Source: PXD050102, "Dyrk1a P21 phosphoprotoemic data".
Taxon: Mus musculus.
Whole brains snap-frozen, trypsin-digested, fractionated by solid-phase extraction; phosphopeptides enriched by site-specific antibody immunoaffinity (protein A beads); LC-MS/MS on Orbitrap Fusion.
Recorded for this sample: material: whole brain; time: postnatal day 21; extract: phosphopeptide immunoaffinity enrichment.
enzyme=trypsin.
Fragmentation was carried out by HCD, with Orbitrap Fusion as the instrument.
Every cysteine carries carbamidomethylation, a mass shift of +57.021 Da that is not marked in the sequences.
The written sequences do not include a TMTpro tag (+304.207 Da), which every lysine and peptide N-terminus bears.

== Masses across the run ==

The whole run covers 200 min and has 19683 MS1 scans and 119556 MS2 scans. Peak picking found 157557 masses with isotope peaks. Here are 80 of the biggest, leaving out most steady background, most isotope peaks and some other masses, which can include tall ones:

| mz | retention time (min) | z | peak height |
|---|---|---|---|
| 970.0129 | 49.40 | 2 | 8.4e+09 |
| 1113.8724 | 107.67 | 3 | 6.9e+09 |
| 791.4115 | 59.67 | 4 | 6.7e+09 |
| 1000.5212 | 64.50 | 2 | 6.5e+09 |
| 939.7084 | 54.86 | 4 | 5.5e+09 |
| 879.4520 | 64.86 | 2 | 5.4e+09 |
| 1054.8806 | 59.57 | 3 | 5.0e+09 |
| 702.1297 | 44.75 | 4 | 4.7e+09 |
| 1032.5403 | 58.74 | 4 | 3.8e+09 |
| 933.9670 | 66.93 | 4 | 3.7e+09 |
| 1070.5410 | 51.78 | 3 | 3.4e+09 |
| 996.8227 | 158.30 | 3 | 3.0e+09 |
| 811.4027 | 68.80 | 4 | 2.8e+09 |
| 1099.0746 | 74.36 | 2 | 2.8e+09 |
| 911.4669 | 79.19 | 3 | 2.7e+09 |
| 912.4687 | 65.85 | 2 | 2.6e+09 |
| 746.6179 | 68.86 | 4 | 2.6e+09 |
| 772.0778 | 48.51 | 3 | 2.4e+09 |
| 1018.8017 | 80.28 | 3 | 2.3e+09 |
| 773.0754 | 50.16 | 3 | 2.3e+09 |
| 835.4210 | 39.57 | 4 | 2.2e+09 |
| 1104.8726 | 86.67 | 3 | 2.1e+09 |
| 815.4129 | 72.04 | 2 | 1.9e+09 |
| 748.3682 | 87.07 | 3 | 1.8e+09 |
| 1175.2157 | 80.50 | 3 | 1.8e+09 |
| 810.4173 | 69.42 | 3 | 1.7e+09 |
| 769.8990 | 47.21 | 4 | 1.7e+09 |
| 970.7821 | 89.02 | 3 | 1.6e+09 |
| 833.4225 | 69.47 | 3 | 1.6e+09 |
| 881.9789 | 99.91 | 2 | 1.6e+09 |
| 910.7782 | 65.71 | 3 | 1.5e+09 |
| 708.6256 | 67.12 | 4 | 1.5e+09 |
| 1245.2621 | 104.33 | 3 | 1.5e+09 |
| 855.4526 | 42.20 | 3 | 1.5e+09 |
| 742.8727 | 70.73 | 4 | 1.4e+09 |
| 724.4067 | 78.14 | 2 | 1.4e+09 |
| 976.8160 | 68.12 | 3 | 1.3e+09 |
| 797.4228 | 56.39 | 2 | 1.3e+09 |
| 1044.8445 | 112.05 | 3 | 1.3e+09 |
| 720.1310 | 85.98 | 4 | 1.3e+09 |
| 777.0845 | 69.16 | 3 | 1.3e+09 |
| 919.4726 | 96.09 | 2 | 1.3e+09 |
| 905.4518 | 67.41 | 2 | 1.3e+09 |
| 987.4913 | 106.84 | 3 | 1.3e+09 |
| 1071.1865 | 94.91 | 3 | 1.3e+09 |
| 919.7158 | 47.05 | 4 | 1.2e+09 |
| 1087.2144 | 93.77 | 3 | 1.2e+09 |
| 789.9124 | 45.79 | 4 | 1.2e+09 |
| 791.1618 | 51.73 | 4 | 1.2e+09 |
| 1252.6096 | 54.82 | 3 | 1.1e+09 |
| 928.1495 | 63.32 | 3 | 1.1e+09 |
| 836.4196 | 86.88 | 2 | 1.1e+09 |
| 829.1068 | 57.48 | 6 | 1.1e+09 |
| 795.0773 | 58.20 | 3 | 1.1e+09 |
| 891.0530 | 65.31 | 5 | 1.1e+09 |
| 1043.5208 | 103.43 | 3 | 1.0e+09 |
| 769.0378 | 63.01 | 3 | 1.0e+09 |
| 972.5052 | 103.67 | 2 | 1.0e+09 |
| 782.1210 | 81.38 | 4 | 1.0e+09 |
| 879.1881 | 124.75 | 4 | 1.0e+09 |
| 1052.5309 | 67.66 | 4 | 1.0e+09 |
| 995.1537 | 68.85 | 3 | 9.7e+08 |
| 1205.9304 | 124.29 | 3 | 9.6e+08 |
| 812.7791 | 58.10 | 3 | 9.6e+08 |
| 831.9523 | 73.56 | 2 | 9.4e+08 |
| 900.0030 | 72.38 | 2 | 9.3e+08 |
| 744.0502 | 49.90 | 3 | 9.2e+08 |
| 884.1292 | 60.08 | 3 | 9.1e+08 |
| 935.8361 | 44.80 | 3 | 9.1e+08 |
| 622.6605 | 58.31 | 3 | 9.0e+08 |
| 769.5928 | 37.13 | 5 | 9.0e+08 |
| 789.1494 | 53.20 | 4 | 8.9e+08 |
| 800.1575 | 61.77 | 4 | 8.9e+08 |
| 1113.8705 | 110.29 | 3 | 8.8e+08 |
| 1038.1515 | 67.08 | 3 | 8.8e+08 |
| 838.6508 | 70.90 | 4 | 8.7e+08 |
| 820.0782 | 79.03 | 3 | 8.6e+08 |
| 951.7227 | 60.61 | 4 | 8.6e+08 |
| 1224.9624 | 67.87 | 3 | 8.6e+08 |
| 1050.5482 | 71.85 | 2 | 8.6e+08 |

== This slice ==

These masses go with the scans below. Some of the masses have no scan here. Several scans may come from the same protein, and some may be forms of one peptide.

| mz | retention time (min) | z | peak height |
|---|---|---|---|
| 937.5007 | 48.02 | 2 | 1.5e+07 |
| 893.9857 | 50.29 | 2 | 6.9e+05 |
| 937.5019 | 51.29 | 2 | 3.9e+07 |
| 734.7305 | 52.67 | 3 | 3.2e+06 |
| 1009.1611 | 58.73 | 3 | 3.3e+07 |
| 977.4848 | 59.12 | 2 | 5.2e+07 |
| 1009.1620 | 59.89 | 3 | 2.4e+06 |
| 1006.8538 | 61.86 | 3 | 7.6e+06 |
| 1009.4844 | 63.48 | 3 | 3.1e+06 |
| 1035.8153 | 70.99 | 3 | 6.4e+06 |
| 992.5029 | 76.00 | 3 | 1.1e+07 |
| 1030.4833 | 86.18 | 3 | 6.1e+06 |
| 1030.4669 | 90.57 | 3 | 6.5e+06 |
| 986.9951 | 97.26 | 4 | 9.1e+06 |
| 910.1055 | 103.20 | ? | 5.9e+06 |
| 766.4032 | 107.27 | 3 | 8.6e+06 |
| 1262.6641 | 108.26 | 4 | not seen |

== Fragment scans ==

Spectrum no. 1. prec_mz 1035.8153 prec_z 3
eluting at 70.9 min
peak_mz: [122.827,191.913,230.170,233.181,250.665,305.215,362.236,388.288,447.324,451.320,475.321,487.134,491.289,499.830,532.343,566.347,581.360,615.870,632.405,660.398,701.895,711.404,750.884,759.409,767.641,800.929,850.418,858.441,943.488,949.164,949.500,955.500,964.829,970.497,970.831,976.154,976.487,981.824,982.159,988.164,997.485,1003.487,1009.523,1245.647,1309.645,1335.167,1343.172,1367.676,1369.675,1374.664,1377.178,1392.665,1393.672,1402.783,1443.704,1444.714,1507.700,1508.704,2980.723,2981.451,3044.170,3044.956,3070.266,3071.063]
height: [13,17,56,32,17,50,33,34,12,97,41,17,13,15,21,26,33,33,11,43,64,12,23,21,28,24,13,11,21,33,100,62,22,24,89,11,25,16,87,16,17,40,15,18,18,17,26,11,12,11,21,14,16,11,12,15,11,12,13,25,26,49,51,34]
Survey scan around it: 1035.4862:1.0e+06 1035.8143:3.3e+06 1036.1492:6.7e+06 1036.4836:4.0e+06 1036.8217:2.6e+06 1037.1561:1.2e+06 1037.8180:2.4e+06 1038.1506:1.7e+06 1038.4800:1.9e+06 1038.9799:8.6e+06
Ions assigned:
- 305.215: tag ion
- 362.236: b1
- 447.324: a2
- 451.320: y1
- 475.321: b2
- 499.830: y3^2+
- 532.343: b3
- 566.347: y2
- 581.360: y4^2+
- 615.870: y5-H3PO4^2+
- 632.405: a4
- 660.398: b4
- 701.895: y7-H3PO4^2+
- 711.404: int(YKD)
- 750.884: y7^2+
- 759.409: y8-H3PO4^2+
- 1009.523: b7
- 1245.647: b10-CH4SO
- 1309.645: b10
- 1392.665: b11-H3PO4
- 1393.672: b11-H3PO4 M+1
- 1402.783: y7-H3PO4
- 1507.700: b12-H3PO4
- 1508.704: b12-H3PO4 M+1
Candidates, best first:
- GLGQM(+15.99)TTNADT(+79.97)DGDS(+79.97)YKDK - 85%
- GLGQM(+15.99)T(+79.97)TNADTDGDS(+79.97)YKDK - 5%
Positional isomers that this scan does not fully resolve.
From: Beta-adducin (Add2, Q9QYB8)

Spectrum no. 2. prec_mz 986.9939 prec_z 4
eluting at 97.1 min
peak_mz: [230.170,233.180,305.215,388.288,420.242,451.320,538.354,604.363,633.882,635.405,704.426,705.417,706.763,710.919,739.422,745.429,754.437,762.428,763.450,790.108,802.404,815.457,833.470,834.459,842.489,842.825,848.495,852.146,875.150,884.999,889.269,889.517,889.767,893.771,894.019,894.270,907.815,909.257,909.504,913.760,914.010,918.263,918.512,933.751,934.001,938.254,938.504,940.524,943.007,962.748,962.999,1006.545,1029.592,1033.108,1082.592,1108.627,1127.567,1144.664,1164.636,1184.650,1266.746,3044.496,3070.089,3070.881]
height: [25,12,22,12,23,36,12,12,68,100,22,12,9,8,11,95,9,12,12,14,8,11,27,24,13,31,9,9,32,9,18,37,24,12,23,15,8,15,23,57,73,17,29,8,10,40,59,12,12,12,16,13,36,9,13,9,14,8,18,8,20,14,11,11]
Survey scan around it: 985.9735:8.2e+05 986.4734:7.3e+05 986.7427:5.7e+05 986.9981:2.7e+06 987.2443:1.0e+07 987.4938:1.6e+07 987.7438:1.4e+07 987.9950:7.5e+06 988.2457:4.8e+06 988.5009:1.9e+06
Ions assigned:
- 305.215: tag ion
- 420.242: b1
- 451.320: y1
- 538.354: y2
- 604.363: b3
- 633.882: b6^2+
- 635.405: y3
- 704.426: y4-H3PO4
- 705.417: b4
- 710.919: b8^2+
- 739.422: b12^3+
- 745.429: b9-H3PO4^2+
- 802.404: y4
- 834.459: b5
- 1108.627: b12^2+
- 1266.746: b6
Candidates, best first:
- DIATEKPGS(+79.97)PVKST(+79.97)PAS(+79.97)PVQS(+79.97)PSK - 60%
- DIATEKPGS(+79.97)PVKS(+79.97)TPAS(+79.97)PVQS(+79.97)PSK - 25%
- DIATEKPGS(+79.97)PVKS(+79.97)T(+79.97)PASPVQS(+79.97)PSK - 10%
Positional isomers that this scan does not fully resolve.
From: Beta-adducin (Add2, Q9QYB8)

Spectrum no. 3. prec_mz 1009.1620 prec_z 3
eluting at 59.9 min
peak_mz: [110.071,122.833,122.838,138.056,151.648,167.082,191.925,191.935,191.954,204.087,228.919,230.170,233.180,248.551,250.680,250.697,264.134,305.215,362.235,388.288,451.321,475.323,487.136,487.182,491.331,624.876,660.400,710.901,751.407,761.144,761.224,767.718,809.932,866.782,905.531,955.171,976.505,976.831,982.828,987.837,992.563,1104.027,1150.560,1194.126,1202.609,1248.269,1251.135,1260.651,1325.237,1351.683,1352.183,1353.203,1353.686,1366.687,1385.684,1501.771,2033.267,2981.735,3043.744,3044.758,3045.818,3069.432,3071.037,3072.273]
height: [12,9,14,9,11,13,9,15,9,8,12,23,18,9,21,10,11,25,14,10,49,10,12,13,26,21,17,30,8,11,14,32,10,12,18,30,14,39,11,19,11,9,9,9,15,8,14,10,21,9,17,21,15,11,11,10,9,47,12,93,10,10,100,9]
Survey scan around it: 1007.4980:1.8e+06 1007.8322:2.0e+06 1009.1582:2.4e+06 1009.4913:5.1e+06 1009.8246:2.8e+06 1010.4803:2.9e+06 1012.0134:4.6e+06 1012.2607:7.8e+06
Compared with scan 1, this peptide measures about 79.96 Da lighter. Shared peaks include that scan's b1, b2, b4 and y1. Shifted by that mass, divided by the ion's charge: scan 1's y7^2+ to 710.901.
Ions assigned:
- 305.215: tag ion
- 362.235: b1
- 451.321: y1
- 475.323: b2
- 624.876: y5^2+
- 660.400: b4
- 710.901: y7^2+
- 809.932: y9-H3PO4^2+
- 976.505: parent-H3PO4^3+
- 976.831: parent-H3PO4^3+ M+1
Candidates, best first:
- GLGQM(+15.99)TTNADT(+79.97)DGDSYKDK - 55%
- GLGQM(+15.99)T(+79.97)TNADTDGDSYKDK - 20%
- GLGQM(+15.99)TT(+79.97)NADTDGDSYKDK - 10%
Positional isomers that this scan does not fully resolve.
From: Beta-adducin (Add2, Q9QYB8)

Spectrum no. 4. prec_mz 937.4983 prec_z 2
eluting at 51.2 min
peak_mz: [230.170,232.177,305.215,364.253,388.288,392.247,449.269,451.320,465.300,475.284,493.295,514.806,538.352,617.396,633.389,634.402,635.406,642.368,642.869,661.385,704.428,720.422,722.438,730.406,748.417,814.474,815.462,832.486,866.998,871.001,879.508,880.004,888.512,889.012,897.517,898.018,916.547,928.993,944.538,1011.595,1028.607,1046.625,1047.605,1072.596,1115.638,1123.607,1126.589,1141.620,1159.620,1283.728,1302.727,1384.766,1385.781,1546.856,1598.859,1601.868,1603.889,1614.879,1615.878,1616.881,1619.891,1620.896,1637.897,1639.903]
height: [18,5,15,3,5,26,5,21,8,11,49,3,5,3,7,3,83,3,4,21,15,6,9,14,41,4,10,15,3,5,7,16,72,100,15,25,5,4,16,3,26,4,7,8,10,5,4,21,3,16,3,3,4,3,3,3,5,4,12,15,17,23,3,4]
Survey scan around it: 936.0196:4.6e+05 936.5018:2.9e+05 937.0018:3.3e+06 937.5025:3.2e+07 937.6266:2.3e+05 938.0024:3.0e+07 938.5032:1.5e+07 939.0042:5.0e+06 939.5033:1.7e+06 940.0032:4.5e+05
Ions assigned:
- 305.215: tag ion
- 364.253: a1
- 392.247: b1
- 451.320: y1
- 465.300: a2
- 475.284: b2-H2O
- 493.295: b2
- 514.806: y7-H3PO4^2+
- 538.352: y2
- 617.396: y3-H2O
- 633.389: a4
- 635.406: y3
- 642.368: y10-H3PO4^2+
- 642.869: y10-H3PO4^2+ M+1
- 661.385: b4
- 704.428: y4-H3PO4
- 720.422: a5
- 730.406: b5-H2O
- 748.417: b5
- 832.486: y5-H3PO4
- 888.512: parent-H3PO4^2+
- 889.012: parent-H3PO4^2+ M+1
- 916.547: a7
- 928.993: parent-NH3^2+
- 944.538: b7
- 1028.607: y7-H3PO4
- 1072.596: b8
- 1115.638: y8-H3PO4
- 1126.589: y7
- 1141.620: b9-H3PO4
- 1283.728: y10-H3PO4
- 1384.766: y11-H3PO4
- 1385.781: y11-H3PO4 M+1
Candidates, best first:
- STPASPVQS(+79.97)PSK - 99%
From: Beta-adducin (Add2, Q9QYB8)

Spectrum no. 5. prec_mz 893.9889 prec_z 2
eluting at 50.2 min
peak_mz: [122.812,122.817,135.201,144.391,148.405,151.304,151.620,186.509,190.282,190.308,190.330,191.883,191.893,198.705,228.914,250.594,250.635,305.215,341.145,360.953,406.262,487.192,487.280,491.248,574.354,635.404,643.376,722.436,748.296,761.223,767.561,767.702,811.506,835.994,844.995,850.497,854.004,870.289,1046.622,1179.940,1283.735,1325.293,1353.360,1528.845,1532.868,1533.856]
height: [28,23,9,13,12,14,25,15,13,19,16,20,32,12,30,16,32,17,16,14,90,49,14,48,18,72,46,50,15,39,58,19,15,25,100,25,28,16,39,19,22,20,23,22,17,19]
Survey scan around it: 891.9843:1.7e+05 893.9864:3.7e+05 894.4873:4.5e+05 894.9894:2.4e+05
Ions assigned:
- 305.215: tag ion
- 406.262: b1
- 574.354: b3
- 635.404: y3
- 643.376: b4-H3PO4
- 722.436: y4
- 844.995: parent-H3PO4^2+
- 850.497: y5
- 1046.622: y7
- 1283.735: y10-H3PO4
Candidates, best first:
- TPAS(+79.97)PVQSPSK - 99%
From: Beta-adducin (Add2, Q9QYB8)

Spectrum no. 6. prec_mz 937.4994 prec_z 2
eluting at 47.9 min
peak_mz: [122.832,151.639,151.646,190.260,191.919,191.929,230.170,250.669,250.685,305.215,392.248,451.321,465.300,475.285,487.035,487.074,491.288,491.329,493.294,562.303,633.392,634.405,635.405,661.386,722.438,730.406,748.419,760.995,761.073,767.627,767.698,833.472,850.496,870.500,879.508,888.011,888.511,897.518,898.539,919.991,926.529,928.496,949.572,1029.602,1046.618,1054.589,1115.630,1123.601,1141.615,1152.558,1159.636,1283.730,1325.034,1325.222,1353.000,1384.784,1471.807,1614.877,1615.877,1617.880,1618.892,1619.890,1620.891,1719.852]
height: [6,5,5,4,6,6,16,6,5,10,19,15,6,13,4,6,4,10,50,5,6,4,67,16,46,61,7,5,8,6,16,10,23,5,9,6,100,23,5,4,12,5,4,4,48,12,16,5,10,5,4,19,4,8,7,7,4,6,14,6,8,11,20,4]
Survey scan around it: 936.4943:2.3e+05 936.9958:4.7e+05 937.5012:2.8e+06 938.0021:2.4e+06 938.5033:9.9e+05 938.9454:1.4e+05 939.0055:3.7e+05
Same precursor as scan 4, but 3 min earlier. A modification may sit on another residue here, which would move the fragments between the two sites. The peaks in common include that scan's b1, b2, b4, y1 and y3.
Ions assigned:
- 305.215: tag ion
- 392.248: b1
- 451.321: y1
- 465.300: a2
- 475.285: y6^2+
- 493.294: b2
- 633.392: a4
- 635.405: y3
- 661.386: b4
- 722.438: y4
- 730.406: b5-H3PO4
- 833.472: y5-NH3
- 850.496: y5
- 888.511: parent-H3PO4^2+
- 926.529: b7-H3PO4
- 928.496: parent-H2O^2+
- 949.572: y6
- 1029.602: y7-NH3
- 1046.618: y7
- 1054.589: b8-H3PO4
- 1115.630: y8-H3PO4
- 1141.615: b9-H3PO4
- 1152.558: b8
- 1283.730: y10-H3PO4
- 1384.784: y11-H3PO4
Candidates, best first:
- STPAS(+79.97)PVQSPSK - 99%
From: Beta-adducin (Add2, Q9QYB8)

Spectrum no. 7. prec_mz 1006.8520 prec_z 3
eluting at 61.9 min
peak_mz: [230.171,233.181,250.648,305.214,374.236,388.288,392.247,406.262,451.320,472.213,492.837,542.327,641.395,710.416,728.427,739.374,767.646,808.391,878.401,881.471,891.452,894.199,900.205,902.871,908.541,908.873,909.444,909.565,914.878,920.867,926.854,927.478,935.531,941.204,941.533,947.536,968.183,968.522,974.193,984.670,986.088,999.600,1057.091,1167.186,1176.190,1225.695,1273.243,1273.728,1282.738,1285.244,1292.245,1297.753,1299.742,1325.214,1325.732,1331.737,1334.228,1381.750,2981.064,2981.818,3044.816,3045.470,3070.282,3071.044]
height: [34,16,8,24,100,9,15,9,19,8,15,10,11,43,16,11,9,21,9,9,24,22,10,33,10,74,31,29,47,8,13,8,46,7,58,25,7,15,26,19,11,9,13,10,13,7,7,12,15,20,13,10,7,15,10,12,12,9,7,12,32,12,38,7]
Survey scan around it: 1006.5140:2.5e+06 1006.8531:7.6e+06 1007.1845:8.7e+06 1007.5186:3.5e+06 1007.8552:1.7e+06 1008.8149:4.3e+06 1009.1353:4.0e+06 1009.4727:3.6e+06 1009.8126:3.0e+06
Ions assigned:
- 305.214: tag ion
- 451.320: y1
- 472.213: b1
- 492.837: y3^2+
- 542.327: b3-H3PO4
- 641.395: b4-H3PO4
- 739.374: b4
- 808.391: b5-H3PO4
- 974.193: parent-H3PO4^3+
- 984.670: y3
- 1057.091: y10^2+
- 1297.753: y6-H3PO4
Candidates, best first:
- S(+79.97)PAVS(+79.97)PSKTS(+79.97)EDTKK - 55%
- S(+79.97)PAVS(+79.97)PS(+79.97)KTSEDTKK - 15%
- S(+79.97)PAVS(+79.97)PSKT(+79.97)SEDTKK - 10%
- S(+79.97)PAVSPS(+79.97)KTS(+79.97)EDTKK - 5%
- something unlisted - 15%
Positional isomers that this scan does not fully resolve.
From: Beta-adducin (Add2, Q9QYB8)

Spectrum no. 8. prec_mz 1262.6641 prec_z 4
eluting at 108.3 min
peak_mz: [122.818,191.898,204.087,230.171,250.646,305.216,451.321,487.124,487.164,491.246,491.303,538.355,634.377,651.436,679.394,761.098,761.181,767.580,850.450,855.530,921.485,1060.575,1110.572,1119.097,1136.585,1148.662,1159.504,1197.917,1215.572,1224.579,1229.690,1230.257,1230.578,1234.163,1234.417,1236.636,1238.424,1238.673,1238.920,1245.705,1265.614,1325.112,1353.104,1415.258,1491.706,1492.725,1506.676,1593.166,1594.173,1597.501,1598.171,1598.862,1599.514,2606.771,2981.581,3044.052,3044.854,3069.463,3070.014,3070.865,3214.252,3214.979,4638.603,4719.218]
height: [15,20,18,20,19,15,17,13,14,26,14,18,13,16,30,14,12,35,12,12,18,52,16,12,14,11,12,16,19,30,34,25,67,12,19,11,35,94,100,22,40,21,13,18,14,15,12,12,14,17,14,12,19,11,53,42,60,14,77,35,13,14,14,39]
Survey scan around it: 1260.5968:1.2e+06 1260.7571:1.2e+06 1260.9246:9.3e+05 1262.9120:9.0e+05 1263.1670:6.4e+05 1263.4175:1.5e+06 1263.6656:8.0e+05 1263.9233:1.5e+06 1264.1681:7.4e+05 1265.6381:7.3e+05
Ions assigned:
- 305.216: tag ion
- 451.321: y1
- 538.355: y2
- 634.377: b3
- 651.436: y3
- 850.450: b5
- 921.485: b6
- 1060.575: b14^2+
- 1110.572: y14^2+
- 1136.585: b8
- 1148.662: y8-H3PO4
- 1245.705: y9-H3PO4
- 1265.614: b9
- 1491.706: b11
Candidates, best first:
- TEVSEANTEPEPVKPEGLVVNGKEEEPS(+79.97)VEEALSK - 90%
From: Beta-adducin (Add2, Q9QYB8)

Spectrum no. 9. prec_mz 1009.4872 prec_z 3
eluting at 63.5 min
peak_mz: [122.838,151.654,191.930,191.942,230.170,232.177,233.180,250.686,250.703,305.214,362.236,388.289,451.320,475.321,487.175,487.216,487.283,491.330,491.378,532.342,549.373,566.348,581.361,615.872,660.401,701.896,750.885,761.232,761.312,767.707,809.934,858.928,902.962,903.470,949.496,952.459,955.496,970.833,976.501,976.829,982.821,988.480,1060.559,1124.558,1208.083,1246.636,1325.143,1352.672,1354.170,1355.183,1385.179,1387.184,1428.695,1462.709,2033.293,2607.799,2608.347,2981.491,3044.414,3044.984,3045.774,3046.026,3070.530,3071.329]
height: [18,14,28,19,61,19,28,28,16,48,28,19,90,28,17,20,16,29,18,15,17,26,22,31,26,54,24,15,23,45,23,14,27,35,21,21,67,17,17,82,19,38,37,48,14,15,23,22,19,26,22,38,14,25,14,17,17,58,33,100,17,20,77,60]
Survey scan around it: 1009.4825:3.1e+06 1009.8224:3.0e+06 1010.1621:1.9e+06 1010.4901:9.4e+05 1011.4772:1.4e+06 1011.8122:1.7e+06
Compared with scan 1, the neutral mass is about 78.98 Da lighter. The peaks in common include that scan's b1, b2, b3, b4, y1, y2, y4^2+ and y7^2+.
Ions assigned:
- 305.214: tag ion
- 362.236: b1
- 451.320: y1
- 475.321: b2
- 532.342: b3
- 566.348: y2
- 581.361: y4^2+
- 615.872: y5-H3PO4^2+
- 660.401: b4
- 701.896: y7-H3PO4^2+
- 750.885: y7^2+
- 809.934: y9-H3PO4^2+
- 858.928: y9^2+
- 902.962: y11-H3PO4^2+
- 903.470: y11-H3PO4^2+ M+1
- 976.829: parent-H3PO4^3+
- 1060.559: b8-CH4SO
- 1124.558: b8
- 1462.709: b12-CH4SO
Candidates, best first:
- GLGQM(+15.99)TTN(+0.98)ADTDGDS(+79.97)YKDK - 90%
From: Beta-adducin (Add2, Q9QYB8)

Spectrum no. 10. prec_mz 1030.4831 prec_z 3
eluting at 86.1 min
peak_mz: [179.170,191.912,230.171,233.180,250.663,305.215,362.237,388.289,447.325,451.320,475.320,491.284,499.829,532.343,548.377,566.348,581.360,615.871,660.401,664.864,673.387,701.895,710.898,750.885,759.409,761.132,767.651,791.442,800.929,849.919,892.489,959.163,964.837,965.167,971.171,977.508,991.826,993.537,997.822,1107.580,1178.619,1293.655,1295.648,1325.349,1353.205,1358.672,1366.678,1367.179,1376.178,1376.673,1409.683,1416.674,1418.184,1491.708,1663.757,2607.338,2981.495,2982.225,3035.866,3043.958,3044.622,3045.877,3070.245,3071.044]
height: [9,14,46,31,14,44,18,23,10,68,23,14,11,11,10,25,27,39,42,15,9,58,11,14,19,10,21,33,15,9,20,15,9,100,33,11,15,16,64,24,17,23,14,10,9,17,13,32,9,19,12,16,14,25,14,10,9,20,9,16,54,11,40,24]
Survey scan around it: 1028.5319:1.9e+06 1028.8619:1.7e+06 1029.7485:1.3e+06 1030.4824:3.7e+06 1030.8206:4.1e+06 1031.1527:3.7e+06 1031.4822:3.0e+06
Against scan 1, the neutral mass is about 16.00 Da lighter. Recurring here: scan 1's b2, b3, b4, y1, y2, y3^2+, y4^2+ and y7^2+. Moved by the same mass: that scan's b7 to 993.537, b10 to 1293.655.
Ions assigned:
- 305.215: tag ion
- 362.237: b1
- 447.325: a2
- 451.320: y1
- 475.320: b2
- 499.829: y3^2+
- 532.343: b3
- 566.348: y2
- 581.360: y4^2+
- 615.871: y5-H3PO4^2+
- 660.401: b4
- 664.864: y5^2+
- 673.387: y6-H3PO4^2+
- 701.895: y7-H3PO4^2+
- 750.885: y7^2+
- 759.409: y8-H3PO4^2+
- 791.442: b5
- 849.919: y9-H3PO4^2+
- 892.489: b6
- 993.537: b7
- 997.822: parent-H3PO4^3+
- 1107.580: b8
- 1178.619: b9
- 1293.655: b10
- 1376.673: b11-H3PO4
- 1491.708: b12-H3PO4
- 1663.757: b14-H3PO4
Candidates, best first:
- GLGQMTTNADT(+79.97)DGDS(+79.97)YKDK - 99%
From: Beta-adducin (Add2, Q9QYB8)

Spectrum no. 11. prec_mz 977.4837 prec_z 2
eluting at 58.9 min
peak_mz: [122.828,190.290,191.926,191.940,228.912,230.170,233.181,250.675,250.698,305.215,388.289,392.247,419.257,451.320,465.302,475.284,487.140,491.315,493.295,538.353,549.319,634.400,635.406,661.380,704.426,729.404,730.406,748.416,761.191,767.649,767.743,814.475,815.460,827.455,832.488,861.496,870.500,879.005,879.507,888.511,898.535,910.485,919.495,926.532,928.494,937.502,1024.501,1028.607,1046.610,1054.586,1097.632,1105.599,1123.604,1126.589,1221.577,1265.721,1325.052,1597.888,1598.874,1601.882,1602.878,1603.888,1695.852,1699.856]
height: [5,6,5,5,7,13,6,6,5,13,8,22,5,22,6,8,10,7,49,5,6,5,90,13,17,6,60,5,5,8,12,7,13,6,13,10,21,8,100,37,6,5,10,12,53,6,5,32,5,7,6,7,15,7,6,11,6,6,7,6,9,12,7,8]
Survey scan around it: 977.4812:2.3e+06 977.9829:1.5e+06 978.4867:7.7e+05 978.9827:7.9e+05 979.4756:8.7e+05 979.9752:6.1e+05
Compared with scan 6, the neutral mass is about 79.97 Da heavier. Recurring here: that scan's b1, b2, b4, y1 and y3. Shifted by that mass: that scan's y7 to 1126.589.
Ions assigned:
- 305.215: tag ion
- 392.247: b1
- 451.320: y1
- 465.302: a2
- 475.284: b2-H2O
- 493.295: b2
- 538.353: y2
- 635.406: y3
- 661.380: b4
- 704.426: y4-H3PO4
- 730.406: b5-H3PO4
- 827.455: b6-H3PO4
- 832.488: y5-H3PO4
- 926.532: b7-H3PO4
- 928.494: parent-H3PO4^2+
- 1024.501: b7
- 1028.607: y7-H3PO4
- 1054.586: b8-H3PO4
- 1126.589: y7
- 1221.577: b9-H3PO4
Candidates, best first:
- STPAS(+79.97)PVQS(+79.97)PSK - 99%
From: Beta-adducin (Add2, Q9QYB8)

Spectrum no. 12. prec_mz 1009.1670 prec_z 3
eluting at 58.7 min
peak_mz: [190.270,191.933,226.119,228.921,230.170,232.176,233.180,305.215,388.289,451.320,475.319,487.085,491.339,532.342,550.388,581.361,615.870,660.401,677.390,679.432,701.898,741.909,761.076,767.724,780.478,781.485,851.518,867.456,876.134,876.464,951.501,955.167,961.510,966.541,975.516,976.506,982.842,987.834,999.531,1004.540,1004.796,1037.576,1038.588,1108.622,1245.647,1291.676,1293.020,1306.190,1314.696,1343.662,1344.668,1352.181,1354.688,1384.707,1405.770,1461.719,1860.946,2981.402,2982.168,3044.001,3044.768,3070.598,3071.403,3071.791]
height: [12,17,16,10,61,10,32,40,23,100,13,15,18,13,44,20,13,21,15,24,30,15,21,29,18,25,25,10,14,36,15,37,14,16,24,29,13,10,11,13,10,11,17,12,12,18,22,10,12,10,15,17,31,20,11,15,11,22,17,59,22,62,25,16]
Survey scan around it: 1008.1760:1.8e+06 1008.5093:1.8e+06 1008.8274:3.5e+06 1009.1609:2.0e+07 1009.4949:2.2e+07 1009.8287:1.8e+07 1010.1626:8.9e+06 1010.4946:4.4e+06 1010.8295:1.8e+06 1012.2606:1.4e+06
Against scan 1, the neutral mass is about 79.94 Da lighter. The peaks in common include scan 1's b2, b3, b4, y1 and y4^2+.
Ions assigned:
- 305.215: tag ion
- 451.320: y1
- 475.319: b2
- 532.342: b3
- 581.361: y4^2+
- 615.870: y5-H3PO4^2+
- 660.401: b4
- 701.898: y7-H3PO4^2+
- 976.506: parent-H3PO4^3+
- 987.834: parent-CH4SO^3+
- 1245.647: b10-CH4SO
- 1461.719: b12-CH4SO
Candidates, best first:
- GLGQM(+15.99)TTNADTDGDS(+79.97)YKDK - 85%
- something unlisted - 15%
From: Beta-adducin (Add2, Q9QYB8)

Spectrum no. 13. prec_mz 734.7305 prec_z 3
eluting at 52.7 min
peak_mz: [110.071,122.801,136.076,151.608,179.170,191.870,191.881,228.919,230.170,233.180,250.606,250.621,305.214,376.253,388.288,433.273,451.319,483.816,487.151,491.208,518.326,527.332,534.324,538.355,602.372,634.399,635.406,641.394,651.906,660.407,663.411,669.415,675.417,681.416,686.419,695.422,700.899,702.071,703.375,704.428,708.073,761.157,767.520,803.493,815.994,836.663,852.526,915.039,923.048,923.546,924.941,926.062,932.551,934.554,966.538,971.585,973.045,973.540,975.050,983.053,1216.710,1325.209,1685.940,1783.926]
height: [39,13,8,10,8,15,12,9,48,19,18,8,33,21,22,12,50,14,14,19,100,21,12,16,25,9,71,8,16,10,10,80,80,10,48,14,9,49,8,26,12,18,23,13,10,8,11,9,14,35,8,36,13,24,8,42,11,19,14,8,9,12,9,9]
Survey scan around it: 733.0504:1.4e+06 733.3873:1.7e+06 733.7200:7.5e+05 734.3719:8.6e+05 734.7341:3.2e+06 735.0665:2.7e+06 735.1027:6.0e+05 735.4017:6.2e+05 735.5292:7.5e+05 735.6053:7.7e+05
Ions assigned:
- 305.214: tag ion
- 376.253: b1
- 433.273: b2
- 451.319: y1
- 483.816: b4^2+
- 518.326: b5-H3PO4^2+
- 534.324: b3
- 538.355: y2
- 602.372: b7-H3PO4^2+
- 635.406: y3
- 651.906: b8-H3PO4^2+
- 700.899: b8^2+
- 702.071: parent-H3PO4^3+
- 704.428: y4-H3PO4
- 803.493: y5-H3PO4
- 971.585: y7-H3PO4
Candidates, best first:
- AGTKS(+79.97)PAVS(+79.97)PSK - 99%
From: Beta-adducin (Add2, Q9QYB8)

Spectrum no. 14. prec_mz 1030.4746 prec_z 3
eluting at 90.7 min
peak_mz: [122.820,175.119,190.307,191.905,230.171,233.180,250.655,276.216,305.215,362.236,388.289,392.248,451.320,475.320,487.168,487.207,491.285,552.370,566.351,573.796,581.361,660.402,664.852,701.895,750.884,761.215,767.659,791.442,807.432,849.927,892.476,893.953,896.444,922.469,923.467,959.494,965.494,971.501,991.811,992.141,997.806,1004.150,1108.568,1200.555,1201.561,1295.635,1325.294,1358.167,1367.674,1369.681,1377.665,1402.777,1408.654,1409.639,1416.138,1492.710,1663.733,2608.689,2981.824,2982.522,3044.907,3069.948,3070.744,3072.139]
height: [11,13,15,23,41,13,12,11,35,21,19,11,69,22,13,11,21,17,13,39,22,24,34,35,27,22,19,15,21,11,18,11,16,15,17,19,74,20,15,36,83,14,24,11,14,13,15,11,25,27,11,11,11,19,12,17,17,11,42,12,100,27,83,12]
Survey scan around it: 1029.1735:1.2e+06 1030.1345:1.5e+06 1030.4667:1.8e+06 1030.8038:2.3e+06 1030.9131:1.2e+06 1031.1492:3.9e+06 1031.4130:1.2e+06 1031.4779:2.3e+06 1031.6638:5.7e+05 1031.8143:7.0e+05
The same precursor as scan 10, but 5 min later. Recurring here: scan 10's b1, b2, b4, b5, y1, y2, y4^2+ and y7^2+.
Ions assigned:
- 305.215: tag ion
- 362.236: b1
- 451.320: y1
- 475.320: b2
- 566.351: y2
- 581.361: y4^2+
- 660.402: b4
- 701.895: y7-H3PO4^2+
- 750.884: y7^2+
- 791.442: b5
- 1402.777: y7-H3PO4
Candidates, best first:
- GLGQMTTNADT(+79.97)DGDS(+79.97)YKDK - 55%
- GLGQMTT(+79.97)NADTDGDS(+79.97)YKDK - 25%
- something unlisted - 20%
Positional isomers that this scan does not fully resolve.
From: Beta-adducin (Add2, Q9QYB8)

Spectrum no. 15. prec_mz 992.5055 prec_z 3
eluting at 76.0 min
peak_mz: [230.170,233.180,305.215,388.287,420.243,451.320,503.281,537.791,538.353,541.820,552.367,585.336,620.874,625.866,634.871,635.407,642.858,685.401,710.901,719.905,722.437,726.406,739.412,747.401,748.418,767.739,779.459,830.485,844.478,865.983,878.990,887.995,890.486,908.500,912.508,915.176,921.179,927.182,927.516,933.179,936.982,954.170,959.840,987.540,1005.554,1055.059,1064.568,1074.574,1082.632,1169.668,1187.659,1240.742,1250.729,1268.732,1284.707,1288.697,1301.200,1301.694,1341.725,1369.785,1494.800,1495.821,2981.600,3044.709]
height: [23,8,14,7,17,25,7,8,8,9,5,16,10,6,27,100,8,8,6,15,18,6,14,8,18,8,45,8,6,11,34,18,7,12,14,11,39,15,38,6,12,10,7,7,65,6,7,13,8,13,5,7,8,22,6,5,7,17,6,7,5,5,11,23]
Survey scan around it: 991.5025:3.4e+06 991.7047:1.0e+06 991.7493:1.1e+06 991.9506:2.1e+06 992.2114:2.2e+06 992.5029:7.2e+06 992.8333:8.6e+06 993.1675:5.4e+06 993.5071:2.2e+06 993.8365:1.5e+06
Ions assigned:
- 305.215: tag ion
- 420.243: b1
- 451.320: y1
- 503.281: y7^2+
- 537.791: y8-H3PO4^2+
- 538.353: y2
- 541.820: b4^2+
- 585.336: b5^2+
- 625.866: b6-H2O^2+
- 634.871: b6^2+
- 635.407: y3
- 642.858: y10-H3PO4^2+
- 685.401: b7^2+
- 719.905: b8-H3PO4^2+
- 722.437: y4
- 748.418: b9-H3PO4^2+
- 779.459: y5
- 890.486: y6-H2O
- 908.500: y6
- 936.982: b12-H3PO4^2+
- 959.840: parent-H3PO4^3+
- 987.540: y7-H2O
- 1005.554: y7
- 1074.574: y8-H3PO4
- 1082.632: b4
- 1169.668: b5
- 1187.659: y9-H3PO4
- 1240.742: a6
- 1250.729: b6-H2O
- 1268.732: b6
- 1284.707: y10-H3PO4
- 1341.725: y11-H3PO4
- 1369.785: b7
- 1495.821: b9-H3PO4
Candidates, best first:
- DKTESVTS(+79.97)GPLS(+79.97)PEGSPSK - 99%
From: Beta-adducin (Add2, Q9QYB8)

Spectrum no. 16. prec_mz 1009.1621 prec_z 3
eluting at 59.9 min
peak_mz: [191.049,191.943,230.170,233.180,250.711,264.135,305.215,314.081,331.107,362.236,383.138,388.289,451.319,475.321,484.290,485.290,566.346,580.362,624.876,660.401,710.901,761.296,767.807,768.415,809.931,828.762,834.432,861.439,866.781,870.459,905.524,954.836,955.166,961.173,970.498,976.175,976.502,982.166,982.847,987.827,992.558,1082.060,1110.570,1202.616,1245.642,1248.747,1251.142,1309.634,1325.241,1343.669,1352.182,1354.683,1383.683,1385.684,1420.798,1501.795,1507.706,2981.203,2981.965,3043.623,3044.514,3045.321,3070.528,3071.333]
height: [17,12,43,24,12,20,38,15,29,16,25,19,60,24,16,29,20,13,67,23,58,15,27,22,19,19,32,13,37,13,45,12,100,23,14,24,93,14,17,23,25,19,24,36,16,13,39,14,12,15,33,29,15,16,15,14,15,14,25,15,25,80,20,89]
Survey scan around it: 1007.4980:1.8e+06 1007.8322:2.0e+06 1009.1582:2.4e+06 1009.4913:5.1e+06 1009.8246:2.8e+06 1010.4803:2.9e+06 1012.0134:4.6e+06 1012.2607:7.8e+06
The same precursor as scan 12. A modification may sit on another residue here, which would move the fragments between the two sites. Recurring here: scan 12's b2, b4 and y1.
Ions assigned:
- 305.215: tag ion
- 362.236: b1
- 451.319: y1
- 475.321: b2
- 566.346: y2
- 624.876: y5^2+
- 660.401: b4
- 710.901: y7^2+
- 768.415: y8^2+
- 809.931: y9-H3PO4^2+
- 976.502: parent-H3PO4^3+
- 987.827: parent-CH4SO^3+
- 1245.642: b10-CH4SO
- 1248.747: y5
- 1309.634: b10
- 1420.798: y7
- 1507.706: b12-H3PO4
Candidates, best first:
- GLGQM(+15.99)TTNADT(+79.97)DGDSYKDK - 75%
- GLGQM(+15.99)T(+79.97)TNADTDGDSYKDK - 15%
- GLGQM(+15.99)TT(+79.97)NADTDGDSYKDK - 5%
Positional isomers that this scan does not fully resolve.
From: Beta-adducin (Add2, Q9QYB8)

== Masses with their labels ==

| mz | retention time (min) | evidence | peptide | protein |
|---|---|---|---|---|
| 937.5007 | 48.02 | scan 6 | STPAS(+79.97)PVQSPSK | Add2 |
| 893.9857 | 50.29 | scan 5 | TPAS(+79.97)PVQSPSK | Add2 |
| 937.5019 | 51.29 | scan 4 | STPASPVQS(+79.97)PSK | Add2 |
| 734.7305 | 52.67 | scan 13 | AGTKS(+79.97)PAVS(+79.97)PSK | Add2 |
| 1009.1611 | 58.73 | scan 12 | GLGQM(+15.99)TTNADTDGDS(+79.97)YKDK | Add2 |
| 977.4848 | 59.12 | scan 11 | STPAS(+79.97)PVQS(+79.97)PSK | Add2 |
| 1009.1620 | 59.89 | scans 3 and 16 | GLGQM(+15.99)TTNADT(+79.97)DGDSYKDK (site uncertain) | Add2 |
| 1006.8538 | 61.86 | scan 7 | S(+79.97)PAVS(+79.97)PSKTS(+79.97)EDTKK (site uncertain) | Add2 |
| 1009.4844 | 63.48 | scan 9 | GLGQM(+15.99)TTN(+0.98)ADTDGDS(+79.97)YKDK | Add2 |
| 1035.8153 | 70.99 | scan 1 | GLGQM(+15.99)TTNADT(+79.97)DGDS(+79.97)YKDK (site uncertain) | Add2 |
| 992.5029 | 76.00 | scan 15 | DKTESVTS(+79.97)GPLS(+79.97)PEGSPSK | Add2 |
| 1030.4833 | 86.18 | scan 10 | GLGQMTTNADT(+79.97)DGDS(+79.97)YKDK | Add2 |
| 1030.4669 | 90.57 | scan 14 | GLGQMTTNADT(+79.97)DGDS(+79.97)YKDK (site uncertain) | Add2 |
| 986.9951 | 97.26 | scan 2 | DIATEKPGS(+79.97)PVKST(+79.97)PAS(+79.97)PVQS(+79.97)PSK (site uncertain) | Add2 |
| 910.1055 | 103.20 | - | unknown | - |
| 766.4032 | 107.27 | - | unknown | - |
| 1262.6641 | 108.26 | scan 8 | TEVSEANTEPEPVKPEGLVVNGKEEEPS(+79.97)VEEALSK | Add2 |

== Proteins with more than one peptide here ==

- Scans 1, 2, 3, 4, 5, 6, 7, 8, 9, 10, 11, 12, 13, 14, 15 and 16: 8 peptides of Beta-adducin (Add2, Q9QYB8). These scans cover residues 586-699 of its 725 residues.